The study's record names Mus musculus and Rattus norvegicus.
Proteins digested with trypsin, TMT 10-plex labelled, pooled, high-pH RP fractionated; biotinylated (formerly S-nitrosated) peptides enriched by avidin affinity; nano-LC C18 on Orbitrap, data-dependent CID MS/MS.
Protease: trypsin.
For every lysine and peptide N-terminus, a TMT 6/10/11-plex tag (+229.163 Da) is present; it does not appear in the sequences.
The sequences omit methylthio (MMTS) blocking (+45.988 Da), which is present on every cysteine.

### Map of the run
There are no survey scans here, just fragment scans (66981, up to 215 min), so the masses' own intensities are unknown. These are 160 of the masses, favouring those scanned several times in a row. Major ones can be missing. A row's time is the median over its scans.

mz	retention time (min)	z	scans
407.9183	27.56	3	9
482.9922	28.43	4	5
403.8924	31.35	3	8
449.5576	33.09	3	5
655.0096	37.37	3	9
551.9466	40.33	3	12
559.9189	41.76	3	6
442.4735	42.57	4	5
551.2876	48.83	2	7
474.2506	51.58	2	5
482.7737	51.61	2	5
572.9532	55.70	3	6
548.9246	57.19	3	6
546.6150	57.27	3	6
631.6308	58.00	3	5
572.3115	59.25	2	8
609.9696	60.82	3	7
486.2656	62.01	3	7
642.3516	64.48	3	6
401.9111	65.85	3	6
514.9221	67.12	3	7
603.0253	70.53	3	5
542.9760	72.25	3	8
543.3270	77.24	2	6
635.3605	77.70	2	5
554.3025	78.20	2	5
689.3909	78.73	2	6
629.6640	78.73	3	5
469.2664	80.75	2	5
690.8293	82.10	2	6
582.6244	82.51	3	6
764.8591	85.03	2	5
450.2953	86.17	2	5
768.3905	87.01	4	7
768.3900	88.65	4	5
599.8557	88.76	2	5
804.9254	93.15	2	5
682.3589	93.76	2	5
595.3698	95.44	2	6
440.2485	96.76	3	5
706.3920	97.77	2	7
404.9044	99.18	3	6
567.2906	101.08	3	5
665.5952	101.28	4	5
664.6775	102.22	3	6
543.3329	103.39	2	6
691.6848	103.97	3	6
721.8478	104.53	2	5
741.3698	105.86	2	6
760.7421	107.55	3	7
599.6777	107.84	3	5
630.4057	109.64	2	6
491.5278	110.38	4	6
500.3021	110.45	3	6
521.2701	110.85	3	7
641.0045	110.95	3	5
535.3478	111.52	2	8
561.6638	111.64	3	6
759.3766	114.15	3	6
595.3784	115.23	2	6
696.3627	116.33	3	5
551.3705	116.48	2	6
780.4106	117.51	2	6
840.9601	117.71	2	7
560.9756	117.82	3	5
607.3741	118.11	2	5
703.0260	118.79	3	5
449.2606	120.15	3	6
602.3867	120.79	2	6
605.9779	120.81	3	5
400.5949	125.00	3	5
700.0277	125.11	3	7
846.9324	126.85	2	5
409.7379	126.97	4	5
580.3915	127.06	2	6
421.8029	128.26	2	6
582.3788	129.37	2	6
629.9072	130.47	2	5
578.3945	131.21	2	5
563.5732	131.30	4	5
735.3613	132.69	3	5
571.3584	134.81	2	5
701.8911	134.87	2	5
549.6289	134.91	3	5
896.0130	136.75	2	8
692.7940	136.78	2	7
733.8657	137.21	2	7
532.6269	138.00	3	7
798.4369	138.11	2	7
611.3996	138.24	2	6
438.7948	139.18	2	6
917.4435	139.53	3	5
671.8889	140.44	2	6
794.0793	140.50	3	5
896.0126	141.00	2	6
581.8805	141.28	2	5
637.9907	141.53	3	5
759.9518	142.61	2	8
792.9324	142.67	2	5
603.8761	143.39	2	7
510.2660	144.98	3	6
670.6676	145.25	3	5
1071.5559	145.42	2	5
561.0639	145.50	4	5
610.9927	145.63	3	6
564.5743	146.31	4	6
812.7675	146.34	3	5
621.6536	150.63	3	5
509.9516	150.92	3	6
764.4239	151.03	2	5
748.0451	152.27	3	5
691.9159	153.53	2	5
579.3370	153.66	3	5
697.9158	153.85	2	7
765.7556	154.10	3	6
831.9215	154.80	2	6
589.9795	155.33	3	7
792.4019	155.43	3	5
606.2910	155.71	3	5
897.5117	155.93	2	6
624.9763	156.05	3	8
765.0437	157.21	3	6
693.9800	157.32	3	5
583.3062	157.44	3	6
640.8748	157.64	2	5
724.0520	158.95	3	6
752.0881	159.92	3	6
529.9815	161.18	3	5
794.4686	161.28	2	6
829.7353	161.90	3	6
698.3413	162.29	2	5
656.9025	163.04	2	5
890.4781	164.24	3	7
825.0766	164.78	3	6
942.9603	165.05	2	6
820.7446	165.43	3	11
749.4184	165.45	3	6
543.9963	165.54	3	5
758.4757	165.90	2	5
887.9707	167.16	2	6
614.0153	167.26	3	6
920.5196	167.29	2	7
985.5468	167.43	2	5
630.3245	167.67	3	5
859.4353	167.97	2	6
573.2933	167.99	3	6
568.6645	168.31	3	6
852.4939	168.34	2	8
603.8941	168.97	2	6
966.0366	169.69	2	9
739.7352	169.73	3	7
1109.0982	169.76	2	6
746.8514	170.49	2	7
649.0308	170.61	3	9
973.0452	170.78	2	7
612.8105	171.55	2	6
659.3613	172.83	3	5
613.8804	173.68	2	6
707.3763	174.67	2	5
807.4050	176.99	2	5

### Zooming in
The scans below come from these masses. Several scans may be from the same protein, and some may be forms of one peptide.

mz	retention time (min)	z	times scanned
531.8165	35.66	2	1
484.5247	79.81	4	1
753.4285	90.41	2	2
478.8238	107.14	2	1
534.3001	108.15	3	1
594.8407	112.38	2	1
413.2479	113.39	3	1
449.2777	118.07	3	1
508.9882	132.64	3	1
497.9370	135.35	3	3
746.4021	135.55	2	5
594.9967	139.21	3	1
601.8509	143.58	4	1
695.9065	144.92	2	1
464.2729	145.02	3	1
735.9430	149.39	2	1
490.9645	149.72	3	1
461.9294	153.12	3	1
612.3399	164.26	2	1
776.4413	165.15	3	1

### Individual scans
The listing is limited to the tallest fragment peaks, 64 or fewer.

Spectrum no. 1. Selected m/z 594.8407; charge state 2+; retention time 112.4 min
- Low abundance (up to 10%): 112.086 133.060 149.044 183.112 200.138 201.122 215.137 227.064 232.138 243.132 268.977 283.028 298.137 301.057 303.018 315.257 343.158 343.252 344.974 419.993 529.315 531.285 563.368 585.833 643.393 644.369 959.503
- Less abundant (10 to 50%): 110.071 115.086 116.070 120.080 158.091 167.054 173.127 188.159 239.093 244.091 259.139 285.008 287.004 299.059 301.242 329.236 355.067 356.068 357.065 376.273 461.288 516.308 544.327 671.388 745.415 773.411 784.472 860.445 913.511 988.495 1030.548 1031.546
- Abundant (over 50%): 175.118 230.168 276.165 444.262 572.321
Matched peaks: 112.086 is R-NH3 immonium | 158.091 is y1-NH3 | 175.118 is y1 | 230.168 is cleaved tag | 259.139 is y2-NH3 | 276.165 is y2 | 301.242 is a1 | 329.236 is b1 | 343.158 is int(DQV) | 444.262 is b2 | 544.327 is a3 | 572.321 is b3 | 585.833 is prec-H2O^2+ | 643.393 is a4 | 671.388 is b4 | 745.415 is y6 | 784.472 is b5 | 860.445 is y7 | 913.511 is b6
Call: VDQVLETR [very strong]
Protein: Integrin alpha-7 (Itga7, Q63258, Rattus norvegicus)

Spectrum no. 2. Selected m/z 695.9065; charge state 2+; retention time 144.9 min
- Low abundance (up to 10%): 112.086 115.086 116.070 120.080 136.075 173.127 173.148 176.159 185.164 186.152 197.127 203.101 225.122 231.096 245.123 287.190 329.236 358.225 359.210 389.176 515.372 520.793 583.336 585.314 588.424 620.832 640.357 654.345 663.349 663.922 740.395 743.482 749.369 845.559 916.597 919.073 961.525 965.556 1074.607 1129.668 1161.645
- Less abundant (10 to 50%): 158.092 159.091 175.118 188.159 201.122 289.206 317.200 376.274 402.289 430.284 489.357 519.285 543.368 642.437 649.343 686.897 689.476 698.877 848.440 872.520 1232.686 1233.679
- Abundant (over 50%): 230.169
Matched peaks: 112.086 is R-NH3 immonium | 158.092 is y1-NH3 | 173.127 is int(VT-CO) | 175.118 is y1 | 201.122 is int(VT) | 203.101 is int(TE-CO) | 230.169 is cleaved tag | 231.096 is int(TE) | 245.123 is y2-NH3 | 289.206 is a1 | 317.200 is b1 | 389.176 is y4-NH3 | 402.289 is a2 | 430.284 is b2 | 515.372 is a3 | 519.285 is y5 | 543.368 is b3 | 642.437 is b4 | 686.897 is prec-H2O^2+ | 743.482 is b5 | 749.369 is y7 | 848.440 is y8 | 872.520 is b6 | 961.525 is y9 | 1074.607 is y10 | 1129.668 is b9
Call: SLLVTELGSSR [very strong]
Protein: Inositol monophosphatase 1 (Impa1, P97697, Rattus norvegicus)

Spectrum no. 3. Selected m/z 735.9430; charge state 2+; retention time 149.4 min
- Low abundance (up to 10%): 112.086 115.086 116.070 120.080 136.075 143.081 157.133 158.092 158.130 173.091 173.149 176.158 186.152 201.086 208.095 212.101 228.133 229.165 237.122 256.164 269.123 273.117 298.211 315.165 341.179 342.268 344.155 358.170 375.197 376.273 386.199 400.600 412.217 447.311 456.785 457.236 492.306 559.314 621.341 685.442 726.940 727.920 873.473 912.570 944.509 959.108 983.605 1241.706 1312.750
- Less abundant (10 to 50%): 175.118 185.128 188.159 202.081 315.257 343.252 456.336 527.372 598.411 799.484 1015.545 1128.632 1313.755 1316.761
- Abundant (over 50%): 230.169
Matched peaks: 112.086 is R-NH3 immonium | 115.086 is int(AA-CO) | 143.081 is int(AA) | 157.133 is int(IA-CO) | 158.092 is y1-NH3 | 173.091 is int(AE-CO) | 175.118 is y1 | 185.128 is int(IA) | 201.086 is int(AE) | 202.081 is int(SN) | 228.133 is int(NI) | 230.169 is cleaved tag | 256.164 is int(IAA) | 273.117 is int(ASN) | 298.211 is int(IAL) | 315.165 is int(SNI) | 315.257 is a1 | 343.252 is b1 | 344.155 is int(AASN) | 358.170 is y3-NH3 | 375.197 is y3 | 386.199 is int(ASNI) | 456.336 is b2 | 527.372 is b3 | 559.314 is y5 | 598.411 is b4 | 685.442 is b5 | 726.940 is prec-H2O^2+ | 799.484 is b6 | 873.473 is y8 | 912.570 is b7 | 944.509 is y9 | 983.605 is b8 | 1015.545 is y10 | 1128.632 is y11
Call: IIAASNIALAER [very strong]
Protein: Inositol monophosphatase 1 (Impa1, P97697, Rattus norvegicus)

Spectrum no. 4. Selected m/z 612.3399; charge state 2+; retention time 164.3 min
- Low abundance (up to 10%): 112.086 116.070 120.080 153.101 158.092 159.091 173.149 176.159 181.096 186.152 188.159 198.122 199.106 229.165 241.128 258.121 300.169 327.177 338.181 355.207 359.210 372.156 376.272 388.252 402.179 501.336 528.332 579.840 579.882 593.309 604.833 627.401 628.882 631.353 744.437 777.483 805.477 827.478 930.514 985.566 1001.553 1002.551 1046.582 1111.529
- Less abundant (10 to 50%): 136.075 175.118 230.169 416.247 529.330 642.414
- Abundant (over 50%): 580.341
Matched peaks: 112.086 is R-NH3 immonium | 136.075 is Y immonium | 158.092 is y1-NH3 | 159.091 is W immonium | 175.118 is y1 | 230.169 is cleaved tag | 355.207 is y3-CH4SO | 388.252 is a1 | 402.179 is y3-NH3 | 416.247 is b1 | 501.336 is a2 | 529.330 is b2 | 580.341 is prec-CH4SO^2+ | 631.353 is y5-CH4SO | 642.414 is b3 | 744.437 is y6-CH4SO | 777.483 is a4 | 805.477 is b4 | 985.566 is b6-CH4SO
Call: WLLYPM[Oxidation]R [very strong]
Protein: Integrin alpha-7 (Itga7, Q63258, Rattus norvegicus)

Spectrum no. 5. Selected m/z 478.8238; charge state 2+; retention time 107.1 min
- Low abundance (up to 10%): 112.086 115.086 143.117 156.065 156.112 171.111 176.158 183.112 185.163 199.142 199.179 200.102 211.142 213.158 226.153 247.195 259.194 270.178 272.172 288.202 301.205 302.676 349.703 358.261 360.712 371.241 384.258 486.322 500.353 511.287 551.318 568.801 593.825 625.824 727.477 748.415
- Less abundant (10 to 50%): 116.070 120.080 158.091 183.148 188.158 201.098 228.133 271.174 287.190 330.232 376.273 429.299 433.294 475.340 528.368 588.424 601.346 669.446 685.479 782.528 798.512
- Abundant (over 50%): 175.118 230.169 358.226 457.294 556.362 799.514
Matched peaks: 112.086 is R-NH3 immonium | 143.117 is int(AV-CO) | 158.091 is y1-NH3 | 171.111 is int(AV) | 175.118 is y1 | 185.163 is int(VI-CO) | 199.142 is int(VV) | 213.158 is int(VI) | 230.169 is cleaved tag | 259.194 is a1 | 270.178 is int(AVV) | 271.174 is y2-NH3 | 287.190 is b1 | 288.202 is y2 | 330.232 is a2 | 358.226 is b2 | 384.258 is y3-NH3 | 429.299 is a3 | 457.294 is b3 | 500.353 is y4 | 528.368 is a4 | 556.362 is b4 | 669.446 is b5 | 782.528 is b6
Call: GAVVILR [strong]
Protein: Integrin alpha-7 (Itga7, Q63258, Rattus norvegicus)

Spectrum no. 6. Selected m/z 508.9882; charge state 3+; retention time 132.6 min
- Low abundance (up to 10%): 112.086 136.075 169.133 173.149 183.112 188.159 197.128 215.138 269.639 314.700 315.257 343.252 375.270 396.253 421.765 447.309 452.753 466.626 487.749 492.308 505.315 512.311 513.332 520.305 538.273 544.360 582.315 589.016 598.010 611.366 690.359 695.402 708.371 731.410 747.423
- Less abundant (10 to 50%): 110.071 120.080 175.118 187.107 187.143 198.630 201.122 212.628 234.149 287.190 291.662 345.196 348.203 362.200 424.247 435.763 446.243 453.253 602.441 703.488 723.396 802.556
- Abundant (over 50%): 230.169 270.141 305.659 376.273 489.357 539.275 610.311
Matched peaks: 110.071 is H immonium | 183.112 is int(VT-H2O) | 187.143 is int(TL-CO) | 197.128 is int(TL-H2O) | 201.122 is int(VT) | 212.628 is b2^2+ | 215.138 is int(TL) | 230.169 is cleaved tag | 270.141 is b3^2+ | 287.190 is b1 | 305.659 is b4^2+ | 362.200 is b5^2+ | 376.273 is y1 | 396.253 is a2 | 424.247 is b2 | 453.253 is b7-H2O^2+ | 489.357 is y2 | 539.275 is b3 | 582.315 is a4 | 602.441 is y3 | 610.311 is b4 | 611.366 is y9-NH3^2+ | 695.402 is a5 | 703.488 is y4 | 723.396 is b5 | 802.556 is y5
Call: GHDAIVTLLK [very strong]
Protein: Serine/threonine-protein kinase TNNI3K (Tnni3k, Q7TQP6, Rattus norvegicus)

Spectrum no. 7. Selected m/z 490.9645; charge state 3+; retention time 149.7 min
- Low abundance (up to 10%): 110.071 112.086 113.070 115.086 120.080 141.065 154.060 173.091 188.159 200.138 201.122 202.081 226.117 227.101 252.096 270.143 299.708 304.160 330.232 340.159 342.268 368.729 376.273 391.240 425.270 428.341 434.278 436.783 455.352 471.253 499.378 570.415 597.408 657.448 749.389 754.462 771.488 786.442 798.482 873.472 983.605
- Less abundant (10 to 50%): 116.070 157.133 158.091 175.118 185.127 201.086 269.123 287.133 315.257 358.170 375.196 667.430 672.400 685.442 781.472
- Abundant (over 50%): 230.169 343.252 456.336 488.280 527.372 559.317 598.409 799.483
The same neutral mass as scan 3, at another charge and at about the same time. The peaks in common include scan 3's b4, b5, b6, b8, y1, y3, y5 and y8.
Matched peaks: 112.086 is R-NH3 immonium | 157.133 is int(IA-CO) | 158.091 is y1-NH3 | 173.091 is int(AE-CO) | 175.118 is y1 | 185.127 is int(IA) | 201.086 is int(AE) | 202.081 is int(SN) | 230.169 is cleaved tag | 287.133 is y2-NH3 | 304.160 is y2 | 315.257 is a1 | 343.252 is b1 | 358.170 is y3-NH3 | 375.196 is y3 | 428.341 is a2 | 456.336 is b2 | 471.253 is y4-NH3 | 488.280 is y4 | 499.378 is a3 | 527.372 is b3 | 559.317 is y5 | 570.415 is a4 | 598.409 is b4 | 657.448 is a5 | 667.430 is b5-H2O | 672.400 is y6 | 685.442 is b5 | 771.488 is a6 | 781.472 is b6-H2O | 786.442 is y7 | 799.483 is b6 | 873.472 is y8 | 983.605 is b8
Call: IIAASNIALAER [very strong]
Protein: Inositol monophosphatase 1 (Impa1, P97697, Rattus norvegicus)

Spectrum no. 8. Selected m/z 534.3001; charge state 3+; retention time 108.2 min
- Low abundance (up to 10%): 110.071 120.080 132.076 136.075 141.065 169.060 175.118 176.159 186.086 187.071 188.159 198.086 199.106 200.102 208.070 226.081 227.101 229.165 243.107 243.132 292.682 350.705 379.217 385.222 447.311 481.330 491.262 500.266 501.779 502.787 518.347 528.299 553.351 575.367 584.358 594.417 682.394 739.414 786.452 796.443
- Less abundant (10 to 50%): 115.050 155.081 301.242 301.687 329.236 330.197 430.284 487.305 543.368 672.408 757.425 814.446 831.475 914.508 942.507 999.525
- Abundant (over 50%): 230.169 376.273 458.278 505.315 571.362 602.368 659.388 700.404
Matched peaks: 115.050 is int(GG) | 155.081 is int(GP) | 169.060 is int(EG-H2O) | 186.086 is int(GQ) | 187.071 is int(EG) | 199.106 is int(PE-CO) | 227.101 is int(PE) | 230.169 is cleaved tag | 243.107 is int(GGQ) | 243.132 is int(EL) | 292.682 is y3-H2O^2+ | 301.242 is a1 | 301.687 is y3^2+ | 329.236 is b1 | 330.197 is y4^2+ | 376.273 is y1 | 385.222 is y5-H2O^2+ | 430.284 is a2 | 458.278 is b2 | 487.305 is y2-H2O | 505.315 is y2 | 528.299 is prec-H2O^3+ | 543.368 is a3 | 553.351 is b3-H2O | 571.362 is b3 | 584.358 is y3-H2O | 602.368 is y3 | 659.388 is y4 | 672.408 is a4 | 682.394 is b4-H2O | 700.404 is b4 | 739.414 is b5-H2O | 757.425 is b5 | 786.452 is a6 | 796.443 is b6-H2O | 814.446 is b6 | 914.508 is a7 | 942.507 is b7 | 999.525 is b8
Call: VELEGGQGPEK [very strong]
Protein: Integrin alpha-7 (Itga7, Q63258, Rattus norvegicus)

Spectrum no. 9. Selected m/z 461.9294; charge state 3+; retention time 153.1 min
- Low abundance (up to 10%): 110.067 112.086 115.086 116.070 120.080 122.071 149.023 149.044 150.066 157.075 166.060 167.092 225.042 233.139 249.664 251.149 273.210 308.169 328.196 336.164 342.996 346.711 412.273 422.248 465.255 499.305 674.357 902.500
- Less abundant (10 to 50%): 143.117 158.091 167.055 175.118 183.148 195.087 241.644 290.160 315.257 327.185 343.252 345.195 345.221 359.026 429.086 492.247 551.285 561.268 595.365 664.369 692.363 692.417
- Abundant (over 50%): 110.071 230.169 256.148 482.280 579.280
Matched peaks: 110.071 is H immonium | 112.086 is R-NH3 immonium | 158.091 is y1-NH3 | 167.092 is int(HG-CO) | 175.118 is y1 | 195.087 is int(HG) | 230.169 is cleaved tag | 241.644 is y4^2+ | 251.149 is int(IH) | 308.169 is int(IHG) | 315.257 is a1 | 328.196 is y3-NH3 | 343.252 is b1 | 345.221 is y3 | 346.711 is y6^2+ | 465.255 is y4-NH3 | 482.280 is y4 | 492.247 is b2 | 551.285 is a3 | 561.268 is b3-H2O | 579.280 is b3 | 595.365 is y5 | 664.369 is a4 | 674.357 is b4-H2O | 692.363 is b4 | 692.417 is y6 | 902.500 is b6
Call: LCSIPIHGIR [very strong]
Protein: Inositol monophosphatase 1 (Impa1, P97697, Rattus norvegicus)

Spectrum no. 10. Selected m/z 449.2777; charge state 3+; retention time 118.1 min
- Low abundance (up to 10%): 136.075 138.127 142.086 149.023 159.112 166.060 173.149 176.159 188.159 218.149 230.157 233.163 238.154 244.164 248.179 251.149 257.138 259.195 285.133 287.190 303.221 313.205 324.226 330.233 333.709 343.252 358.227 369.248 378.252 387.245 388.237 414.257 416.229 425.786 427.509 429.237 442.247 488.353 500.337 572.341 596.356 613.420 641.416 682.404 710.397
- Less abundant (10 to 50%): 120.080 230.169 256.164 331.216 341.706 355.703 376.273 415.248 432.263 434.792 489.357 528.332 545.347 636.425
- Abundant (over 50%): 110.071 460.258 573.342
Matched peaks: 110.071 is H immonium | 120.080 is F immonium | 230.169 is cleaved tag | 251.149 is int(IH) | 257.138 is int(HF-CO) | 285.133 is int(HF) | 303.221 is a1 | 331.216 is b1 | 355.703 is b4^2+ | 376.273 is y1 | 387.245 is y4^2+ | 429.237 is b5^2+ | 432.263 is a2 | 442.247 is b2-H2O | 460.258 is b2 | 489.357 is y2 | 545.347 is a3 | 573.342 is b3 | 636.425 is y3 | 682.404 is a4 | 710.397 is b4
Call: TEIHFLK [very strong]
Protein: Integrin alpha-7 (Itga7, Q63258, Rattus norvegicus)

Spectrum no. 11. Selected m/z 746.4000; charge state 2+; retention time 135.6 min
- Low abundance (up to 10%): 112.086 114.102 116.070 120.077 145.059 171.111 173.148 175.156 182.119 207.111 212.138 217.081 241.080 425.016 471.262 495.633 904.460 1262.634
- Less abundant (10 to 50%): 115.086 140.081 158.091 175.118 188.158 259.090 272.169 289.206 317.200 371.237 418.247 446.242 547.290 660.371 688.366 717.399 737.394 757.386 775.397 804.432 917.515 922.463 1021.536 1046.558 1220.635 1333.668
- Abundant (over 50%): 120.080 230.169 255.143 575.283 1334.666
Matched peaks: 112.086 is R-NH3 immonium | 120.080 is F immonium | 158.091 is y1-NH3 | 171.111 is int(VA) | 175.118 is y1 | 230.169 is cleaved tag | 241.080 is int(EE-H2O) | 255.143 is y2-NH3 | 259.090 is int(EE) | 272.169 is y2 | 289.206 is a1 | 317.200 is b1 | 418.247 is a2 | 446.242 is b2 | 471.262 is y5 | 547.290 is a3 | 575.283 is b3 | 660.371 is a4 | 688.366 is b4 | 717.399 is y7 | 737.394 is prec-H2O^2+ | 757.386 is b5-H2O | 775.397 is b5 | 804.432 is y8 | 904.460 is b6-H2O | 917.515 is y9 | 922.463 is b6 | 1021.536 is b7 | 1046.558 is y10 | 1220.635 is b10
Call: SEELSFVAGAPR [very strong]
Protein: Integrin alpha-7 (Itga7, Q63258, Rattus norvegicus)

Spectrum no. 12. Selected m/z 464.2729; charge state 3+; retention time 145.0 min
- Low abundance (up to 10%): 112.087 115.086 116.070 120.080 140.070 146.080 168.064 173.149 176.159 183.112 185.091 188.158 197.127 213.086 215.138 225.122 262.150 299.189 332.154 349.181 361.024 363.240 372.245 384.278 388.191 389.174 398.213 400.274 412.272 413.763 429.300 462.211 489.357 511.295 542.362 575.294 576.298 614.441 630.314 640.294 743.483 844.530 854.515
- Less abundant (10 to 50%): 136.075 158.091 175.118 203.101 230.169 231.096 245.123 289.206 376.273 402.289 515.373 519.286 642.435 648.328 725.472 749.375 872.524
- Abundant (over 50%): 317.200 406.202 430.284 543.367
The same neutral mass as scan 2, in a different charge state and at about the same time. Recurring here: that scan's b2, b3, b4, b5, b6, y1, y5 and y7.
Matched peaks: 112.087 is R-NH3 immonium | 158.091 is y1-NH3 | 175.118 is y1 | 203.101 is int(TE-CO) | 213.086 is int(TE-H2O) | 230.169 is cleaved tag | 231.096 is int(TE) | 245.123 is y2-NH3 | 262.150 is y2 | 289.206 is a1 | 317.200 is b1 | 332.154 is y3-NH3 | 349.181 is y3 | 388.191 is y4-H2O | 389.174 is y4-NH3 | 402.289 is a2 | 406.202 is y4 | 412.272 is b2-H2O | 430.284 is b2 | 515.373 is a3 | 519.286 is y5 | 543.367 is b3 | 614.441 is a4 | 630.314 is y6-H2O | 642.435 is b4 | 648.328 is y6 | 725.472 is b5-H2O | 743.483 is b5 | 749.375 is y7 | 844.530 is a6 | 854.515 is b6-H2O | 872.524 is b6
Call: SLLVTELGSSR [very strong]
Protein: Inositol monophosphatase 1 (Impa1, P97697, Rattus norvegicus)

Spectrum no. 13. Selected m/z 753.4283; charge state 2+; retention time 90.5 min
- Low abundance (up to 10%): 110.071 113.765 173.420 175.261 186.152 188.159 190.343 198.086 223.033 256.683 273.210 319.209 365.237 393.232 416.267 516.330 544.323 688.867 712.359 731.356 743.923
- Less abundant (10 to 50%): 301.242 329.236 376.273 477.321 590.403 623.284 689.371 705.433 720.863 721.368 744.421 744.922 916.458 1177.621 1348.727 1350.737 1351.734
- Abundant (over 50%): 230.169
Matched peaks: 230.169 is cleaved tag | 301.242 is a1 | 329.236 is b1 | 376.273 is y1 | 416.267 is b2 | 477.321 is y2 | 516.330 is a3 | 544.323 is b3 | 590.403 is y3 | 705.433 is y4 | 744.421 is prec-H2O^2+ | 744.922 is prec-NH3^2+ | 916.458 is b6 | 1177.621 is y8
Call: VSQQEDITK [very strong]
Protein: Inositol monophosphatase 1 (Impa1, P97697, Rattus norvegicus)

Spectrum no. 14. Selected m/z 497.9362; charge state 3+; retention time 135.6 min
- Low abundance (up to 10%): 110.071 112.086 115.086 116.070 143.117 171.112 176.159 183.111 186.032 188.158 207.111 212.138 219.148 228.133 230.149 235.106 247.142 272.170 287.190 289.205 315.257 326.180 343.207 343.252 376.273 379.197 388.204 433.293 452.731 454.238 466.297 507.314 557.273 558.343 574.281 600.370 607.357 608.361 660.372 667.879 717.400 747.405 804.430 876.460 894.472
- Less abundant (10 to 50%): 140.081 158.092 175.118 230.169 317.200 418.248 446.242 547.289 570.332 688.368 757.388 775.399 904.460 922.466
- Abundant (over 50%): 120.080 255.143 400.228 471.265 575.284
The same neutral mass as scan 11, at another charge and at about the same time. Recurring here: that scan's b4, b5, b6, y1, y2, y5, y7 and y8.
Matched peaks: 112.086 is R-NH3 immonium | 120.080 is F immonium | 143.117 is int(VA-CO) | 158.092 is y1-NH3 | 171.112 is int(VA) | 175.118 is y1 | 207.111 is int(SF-CO) | 219.148 is int(FV-CO) | 228.133 is int(VAG) | 230.169 is cleaved tag | 235.106 is int(SF) | 247.142 is int(FV) | 255.143 is y2-NH3 | 272.170 is y2 | 289.205 is a1 | 317.200 is b1 | 326.180 is y3-NH3 | 343.207 is y3 | 400.228 is y4 | 418.248 is a2 | 446.242 is b2 | 454.238 is y5-NH3 | 471.265 is y5 | 547.289 is a3 | 557.273 is b3-H2O | 570.332 is y6 | 575.284 is b3 | 660.372 is a4 | 688.368 is b4 | 717.400 is y7 | 747.405 is a5 | 757.388 is b5-H2O | 775.399 is b5 | 804.430 is y8 | 894.472 is a6 | 904.460 is b6-H2O | 922.466 is b6
Call: SEELSFVAGAPR [very strong]
Protein: Integrin alpha-7 (Itga7, Q63258, Rattus norvegicus)

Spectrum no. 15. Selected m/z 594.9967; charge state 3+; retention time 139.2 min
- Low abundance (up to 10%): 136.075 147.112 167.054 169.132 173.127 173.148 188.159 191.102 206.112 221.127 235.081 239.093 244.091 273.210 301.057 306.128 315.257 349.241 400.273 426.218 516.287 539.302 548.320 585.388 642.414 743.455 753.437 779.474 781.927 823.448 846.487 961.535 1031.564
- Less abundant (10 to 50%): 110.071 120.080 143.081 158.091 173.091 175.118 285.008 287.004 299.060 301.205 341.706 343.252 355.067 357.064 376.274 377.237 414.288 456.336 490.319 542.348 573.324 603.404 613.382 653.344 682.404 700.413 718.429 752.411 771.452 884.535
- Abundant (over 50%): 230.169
Matched peaks: 110.071 is H immonium | 120.080 is F immonium | 158.091 is y1-NH3 | 175.118 is y1 | 230.169 is cleaved tag | 349.241 is a1 | 377.237 is b1 | 426.218 is y3 | 490.319 is b2 | 539.302 is y4 | 585.388 is b3-H2O | 603.404 is b3 | 653.344 is y5 | 700.413 is b4-H2O | 718.429 is b4 | 752.411 is y6 | 823.448 is y7 | 846.487 is b5 | 1031.564 is b7
Call: FLLDQNAVNINHR [very strong]
Protein: Serine/threonine-protein kinase TNNI3K (Tnni3k, Q7TQP6, Rattus norvegicus)

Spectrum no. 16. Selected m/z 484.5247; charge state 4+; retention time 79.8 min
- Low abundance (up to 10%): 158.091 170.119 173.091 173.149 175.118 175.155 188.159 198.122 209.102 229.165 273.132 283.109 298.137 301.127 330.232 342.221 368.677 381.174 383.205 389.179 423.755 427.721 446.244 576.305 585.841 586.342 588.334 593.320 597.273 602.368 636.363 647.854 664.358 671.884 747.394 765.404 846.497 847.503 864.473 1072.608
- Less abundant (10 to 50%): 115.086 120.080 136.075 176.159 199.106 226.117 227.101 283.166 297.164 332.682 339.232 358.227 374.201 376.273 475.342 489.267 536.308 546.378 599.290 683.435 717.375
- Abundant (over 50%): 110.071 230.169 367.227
Matched peaks: 110.071 is H immonium | 136.075 is Y immonium | 173.091 is int(AT) | 198.122 is int(PQ-CO) | 199.106 is int(PE-CO) | 209.102 is int(HA) | 226.117 is int(PQ) | 227.101 is int(PE) | 230.169 is cleaved tag | 273.132 is int(YH-CO) | 297.164 is b3^2+ | 298.137 is int(PEA) | 301.127 is int(YH) | 332.682 is b4^2+ | 339.232 is a1 | 342.221 is y4^2+ | 367.227 is b1 | 374.201 is b5-H2O^2+ | 376.273 is y1 | 383.205 is b5^2+ | 389.179 is int(PQY) | 423.755 is y5^2+ | 475.342 is y2 | 536.308 is y7^2+ | 546.378 is y3 | 585.841 is y8^2+ | 593.320 is b3 | 597.273 is int(PQYHA) | 636.363 is y9^2+ | 664.358 is b4 | 671.884 is y10^2+ | 683.435 is y4 | 747.394 is b5-H2O | 765.404 is b5 | 846.497 is y5 | 864.473 is b6
Call: HPEATVPQYHAVK [very strong]
Protein: Integrin alpha-7 (Itga7, Q63258, Rattus norvegicus)

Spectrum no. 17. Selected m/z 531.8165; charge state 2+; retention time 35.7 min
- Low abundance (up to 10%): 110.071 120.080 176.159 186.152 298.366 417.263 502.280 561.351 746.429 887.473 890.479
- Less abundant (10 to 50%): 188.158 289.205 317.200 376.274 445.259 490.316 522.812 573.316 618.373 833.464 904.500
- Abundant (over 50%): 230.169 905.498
Matched peaks: 230.169 is cleaved tag | 289.205 is a1 | 317.200 is b1 | 376.274 is y1 | 417.263 is a2 | 445.259 is b2 | 490.316 is y3 | 502.280 is b3 | 522.812 is prec-H2O^2+ | 561.351 is y4 | 573.316 is b4 | 618.373 is y5 | 746.429 is y6
Call: SQGAGGK [very strong]
Protein: Integrin alpha-7 (Itga7, Q63258, Rattus norvegicus)

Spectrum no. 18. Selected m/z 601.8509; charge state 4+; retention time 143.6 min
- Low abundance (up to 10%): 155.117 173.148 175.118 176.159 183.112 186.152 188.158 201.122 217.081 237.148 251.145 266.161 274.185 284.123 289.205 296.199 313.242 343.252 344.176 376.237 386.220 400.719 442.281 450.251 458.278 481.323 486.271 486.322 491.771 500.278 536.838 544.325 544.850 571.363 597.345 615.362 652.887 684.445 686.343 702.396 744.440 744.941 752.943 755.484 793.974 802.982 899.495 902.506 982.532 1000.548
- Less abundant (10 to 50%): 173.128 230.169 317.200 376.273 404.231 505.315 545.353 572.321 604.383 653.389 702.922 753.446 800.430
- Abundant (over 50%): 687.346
Matched peaks: 173.128 is int(VT-CO) | 183.112 is int(VT-H2O) | 201.122 is int(VT) | 217.081 is int(TD) | 230.169 is cleaved tag | 284.123 is int(PAD) | 289.205 is a1 | 317.200 is b1 | 376.237 is a2 | 376.273 is y1 | 386.220 is b2-H2O | 404.231 is b2 | 481.323 is y4^2+ | 486.322 is int(QK) | 505.315 is y2 | 536.838 is y5-NH3^2+ | 544.325 is a4 | 545.353 is y5^2+ | 572.321 is b4 | 597.345 is prec-H2O^4+ | 604.383 is y3 | 653.389 is y7^2+ | 687.346 is b5 | 702.396 is int(TDQK) | 702.922 is y8^2+ | 744.440 is y9-H2O^2+ | 744.941 is y9-H2O^2+ isotope | 753.446 is y9^2+ | 793.974 is y10-H2O^2+ | 800.430 is b6 | 802.982 is y10^2+ | 899.495 is b7 | 982.532 is b8-H2O | 1000.548 is b8
Call: SSPADLVTVTDQKVEK [very strong]
Protein: Inositol monophosphatase 1 (Impa1, P97697, Rattus norvegicus)

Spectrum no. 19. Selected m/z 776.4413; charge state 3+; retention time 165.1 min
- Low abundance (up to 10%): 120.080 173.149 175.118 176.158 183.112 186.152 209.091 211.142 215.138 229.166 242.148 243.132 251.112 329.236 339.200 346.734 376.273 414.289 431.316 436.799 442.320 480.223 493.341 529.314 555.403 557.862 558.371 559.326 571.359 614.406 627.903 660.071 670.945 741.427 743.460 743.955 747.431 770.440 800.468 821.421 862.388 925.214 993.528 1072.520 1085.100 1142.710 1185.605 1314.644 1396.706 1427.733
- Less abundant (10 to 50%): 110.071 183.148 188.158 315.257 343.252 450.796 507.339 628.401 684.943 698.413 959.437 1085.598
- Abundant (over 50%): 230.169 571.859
Matched peaks: 183.148 is int(IP-CO) | 211.142 is int(IP) | 215.138 is int(EL-CO) | 230.169 is cleaved tag | 242.148 is int(LQ) | 243.132 is int(EL) | 315.257 is a1 | 339.200 is int(PLQ) | 343.252 is b1 | 414.289 is b2 | 450.796 is b4^2+ | 480.223 is y8^2+ | 507.339 is b5^2+ | 571.859 is b6^2+ | 628.401 is b7^2+ | 684.943 is b8^2+ | 770.440 is prec-H2O^3+ | 862.388 is y7 | 959.437 is y8 | 1072.520 is y9 | 1142.710 is b6 | 1185.605 is y10 | 1314.644 is y11 | 1427.733 is y12
Call: IAKELEIIPLQRDDES [moderate] / IAKEIEIIPLQRDDES [very weak]
Mass alone cannot separate the I and L versions.
Protein: Inositol monophosphatase 1 (Impa1, P97697, Rattus norvegicus)

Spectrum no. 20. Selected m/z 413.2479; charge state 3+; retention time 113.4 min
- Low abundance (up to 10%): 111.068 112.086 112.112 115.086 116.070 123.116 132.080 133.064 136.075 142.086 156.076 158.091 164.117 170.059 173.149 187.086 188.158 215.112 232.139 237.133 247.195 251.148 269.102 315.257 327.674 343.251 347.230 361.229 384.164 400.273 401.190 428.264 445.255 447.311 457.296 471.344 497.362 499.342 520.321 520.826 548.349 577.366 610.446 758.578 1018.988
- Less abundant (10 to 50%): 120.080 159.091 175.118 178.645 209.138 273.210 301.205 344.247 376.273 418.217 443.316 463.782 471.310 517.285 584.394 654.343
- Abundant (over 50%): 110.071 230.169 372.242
Matched peaks: 110.071 is H immonium | 112.086 is R-NH3 immonium | 158.091 is y1-NH3 | 159.091 is W immonium | 175.118 is y1 | 209.138 is int(HV-CO) | 215.112 is y2-NH3 | 230.169 is cleaved tag | 232.139 is y2 | 237.133 is int(HV) | 251.148 is int(LH) | 273.210 is a1 | 301.205 is b1 | 327.674 is y5^2+ | 344.247 is a2 | 361.229 is b5^2+ | 372.242 is b2 | 401.190 is y3-NH3 | 418.217 is y3 | 443.316 is a3 | 471.310 is b3 | 517.285 is y4 | 584.394 is b4 | 654.343 is y5
Call: AAVLHVWGR [very strong]
Protein: Integrin alpha-7 (Itga7, Q63258, Rattus norvegicus)

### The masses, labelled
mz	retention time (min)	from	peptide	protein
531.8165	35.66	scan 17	SQGAGGK	Itga7
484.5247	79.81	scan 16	HPEATVPQYHAVK	Itga7
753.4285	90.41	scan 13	VSQQEDITK	Impa1
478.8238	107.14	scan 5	GAVVILR	Itga7
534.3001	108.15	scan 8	VELEGGQGPEK	Itga7
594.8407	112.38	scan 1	VDQVLETR	Itga7
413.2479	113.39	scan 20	AAVLHVWGR	Itga7
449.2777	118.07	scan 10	TEIHFLK	Itga7
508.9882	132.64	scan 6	GHDAIVTLLK	Tnni3k
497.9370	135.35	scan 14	SEELSFVAGAPR	Itga7
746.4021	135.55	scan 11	SEELSFVAGAPR	Itga7
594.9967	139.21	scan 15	FLLDQNAVNINHR	Tnni3k
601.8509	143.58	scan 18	SSPADLVTVTDQKVEK	Impa1
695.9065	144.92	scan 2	SLLVTELGSSR	Impa1
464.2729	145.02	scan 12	SLLVTELGSSR	Impa1
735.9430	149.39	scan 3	IIAASNIALAER	Impa1
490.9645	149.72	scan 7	IIAASNIALAER	Impa1
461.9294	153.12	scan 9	LCSIPIHGIR	Impa1
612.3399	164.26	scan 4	WLLYPM[Oxidation]R	Itga7
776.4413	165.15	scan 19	IAKELEIIPLQRDDES (I or L uncertain)	Impa1

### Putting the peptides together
- Scans 1, 4, 5, 8, 10, 11, 14, 16, 17 and 20: 9 peptides of Integrin alpha-7 (Itga7, Q63258, Rattus norvegicus). These scans cover residues 130-136, 150-157, 276-287, 292-298, 628-634, 873-890, 968-976 and 1068-1080 of its 1135 residues.
- Scans 2, 3, 7, 9, 12, 13, 18 and 19: 6 peptides of Inositol monophosphatase 1 (Impa1, P97697, Rattus norvegicus). These scans cover residues 37-52, 148-167, 182-191 and 250-277 of its 277 residues.
- Scans 6 and 15: 2 peptides of Serine/threonine-protein kinase TNNI3K (Tnni3k, Q7TQP6, Rattus norvegicus). These scans cover residues 324-336 and 393-402 of its 835 residues.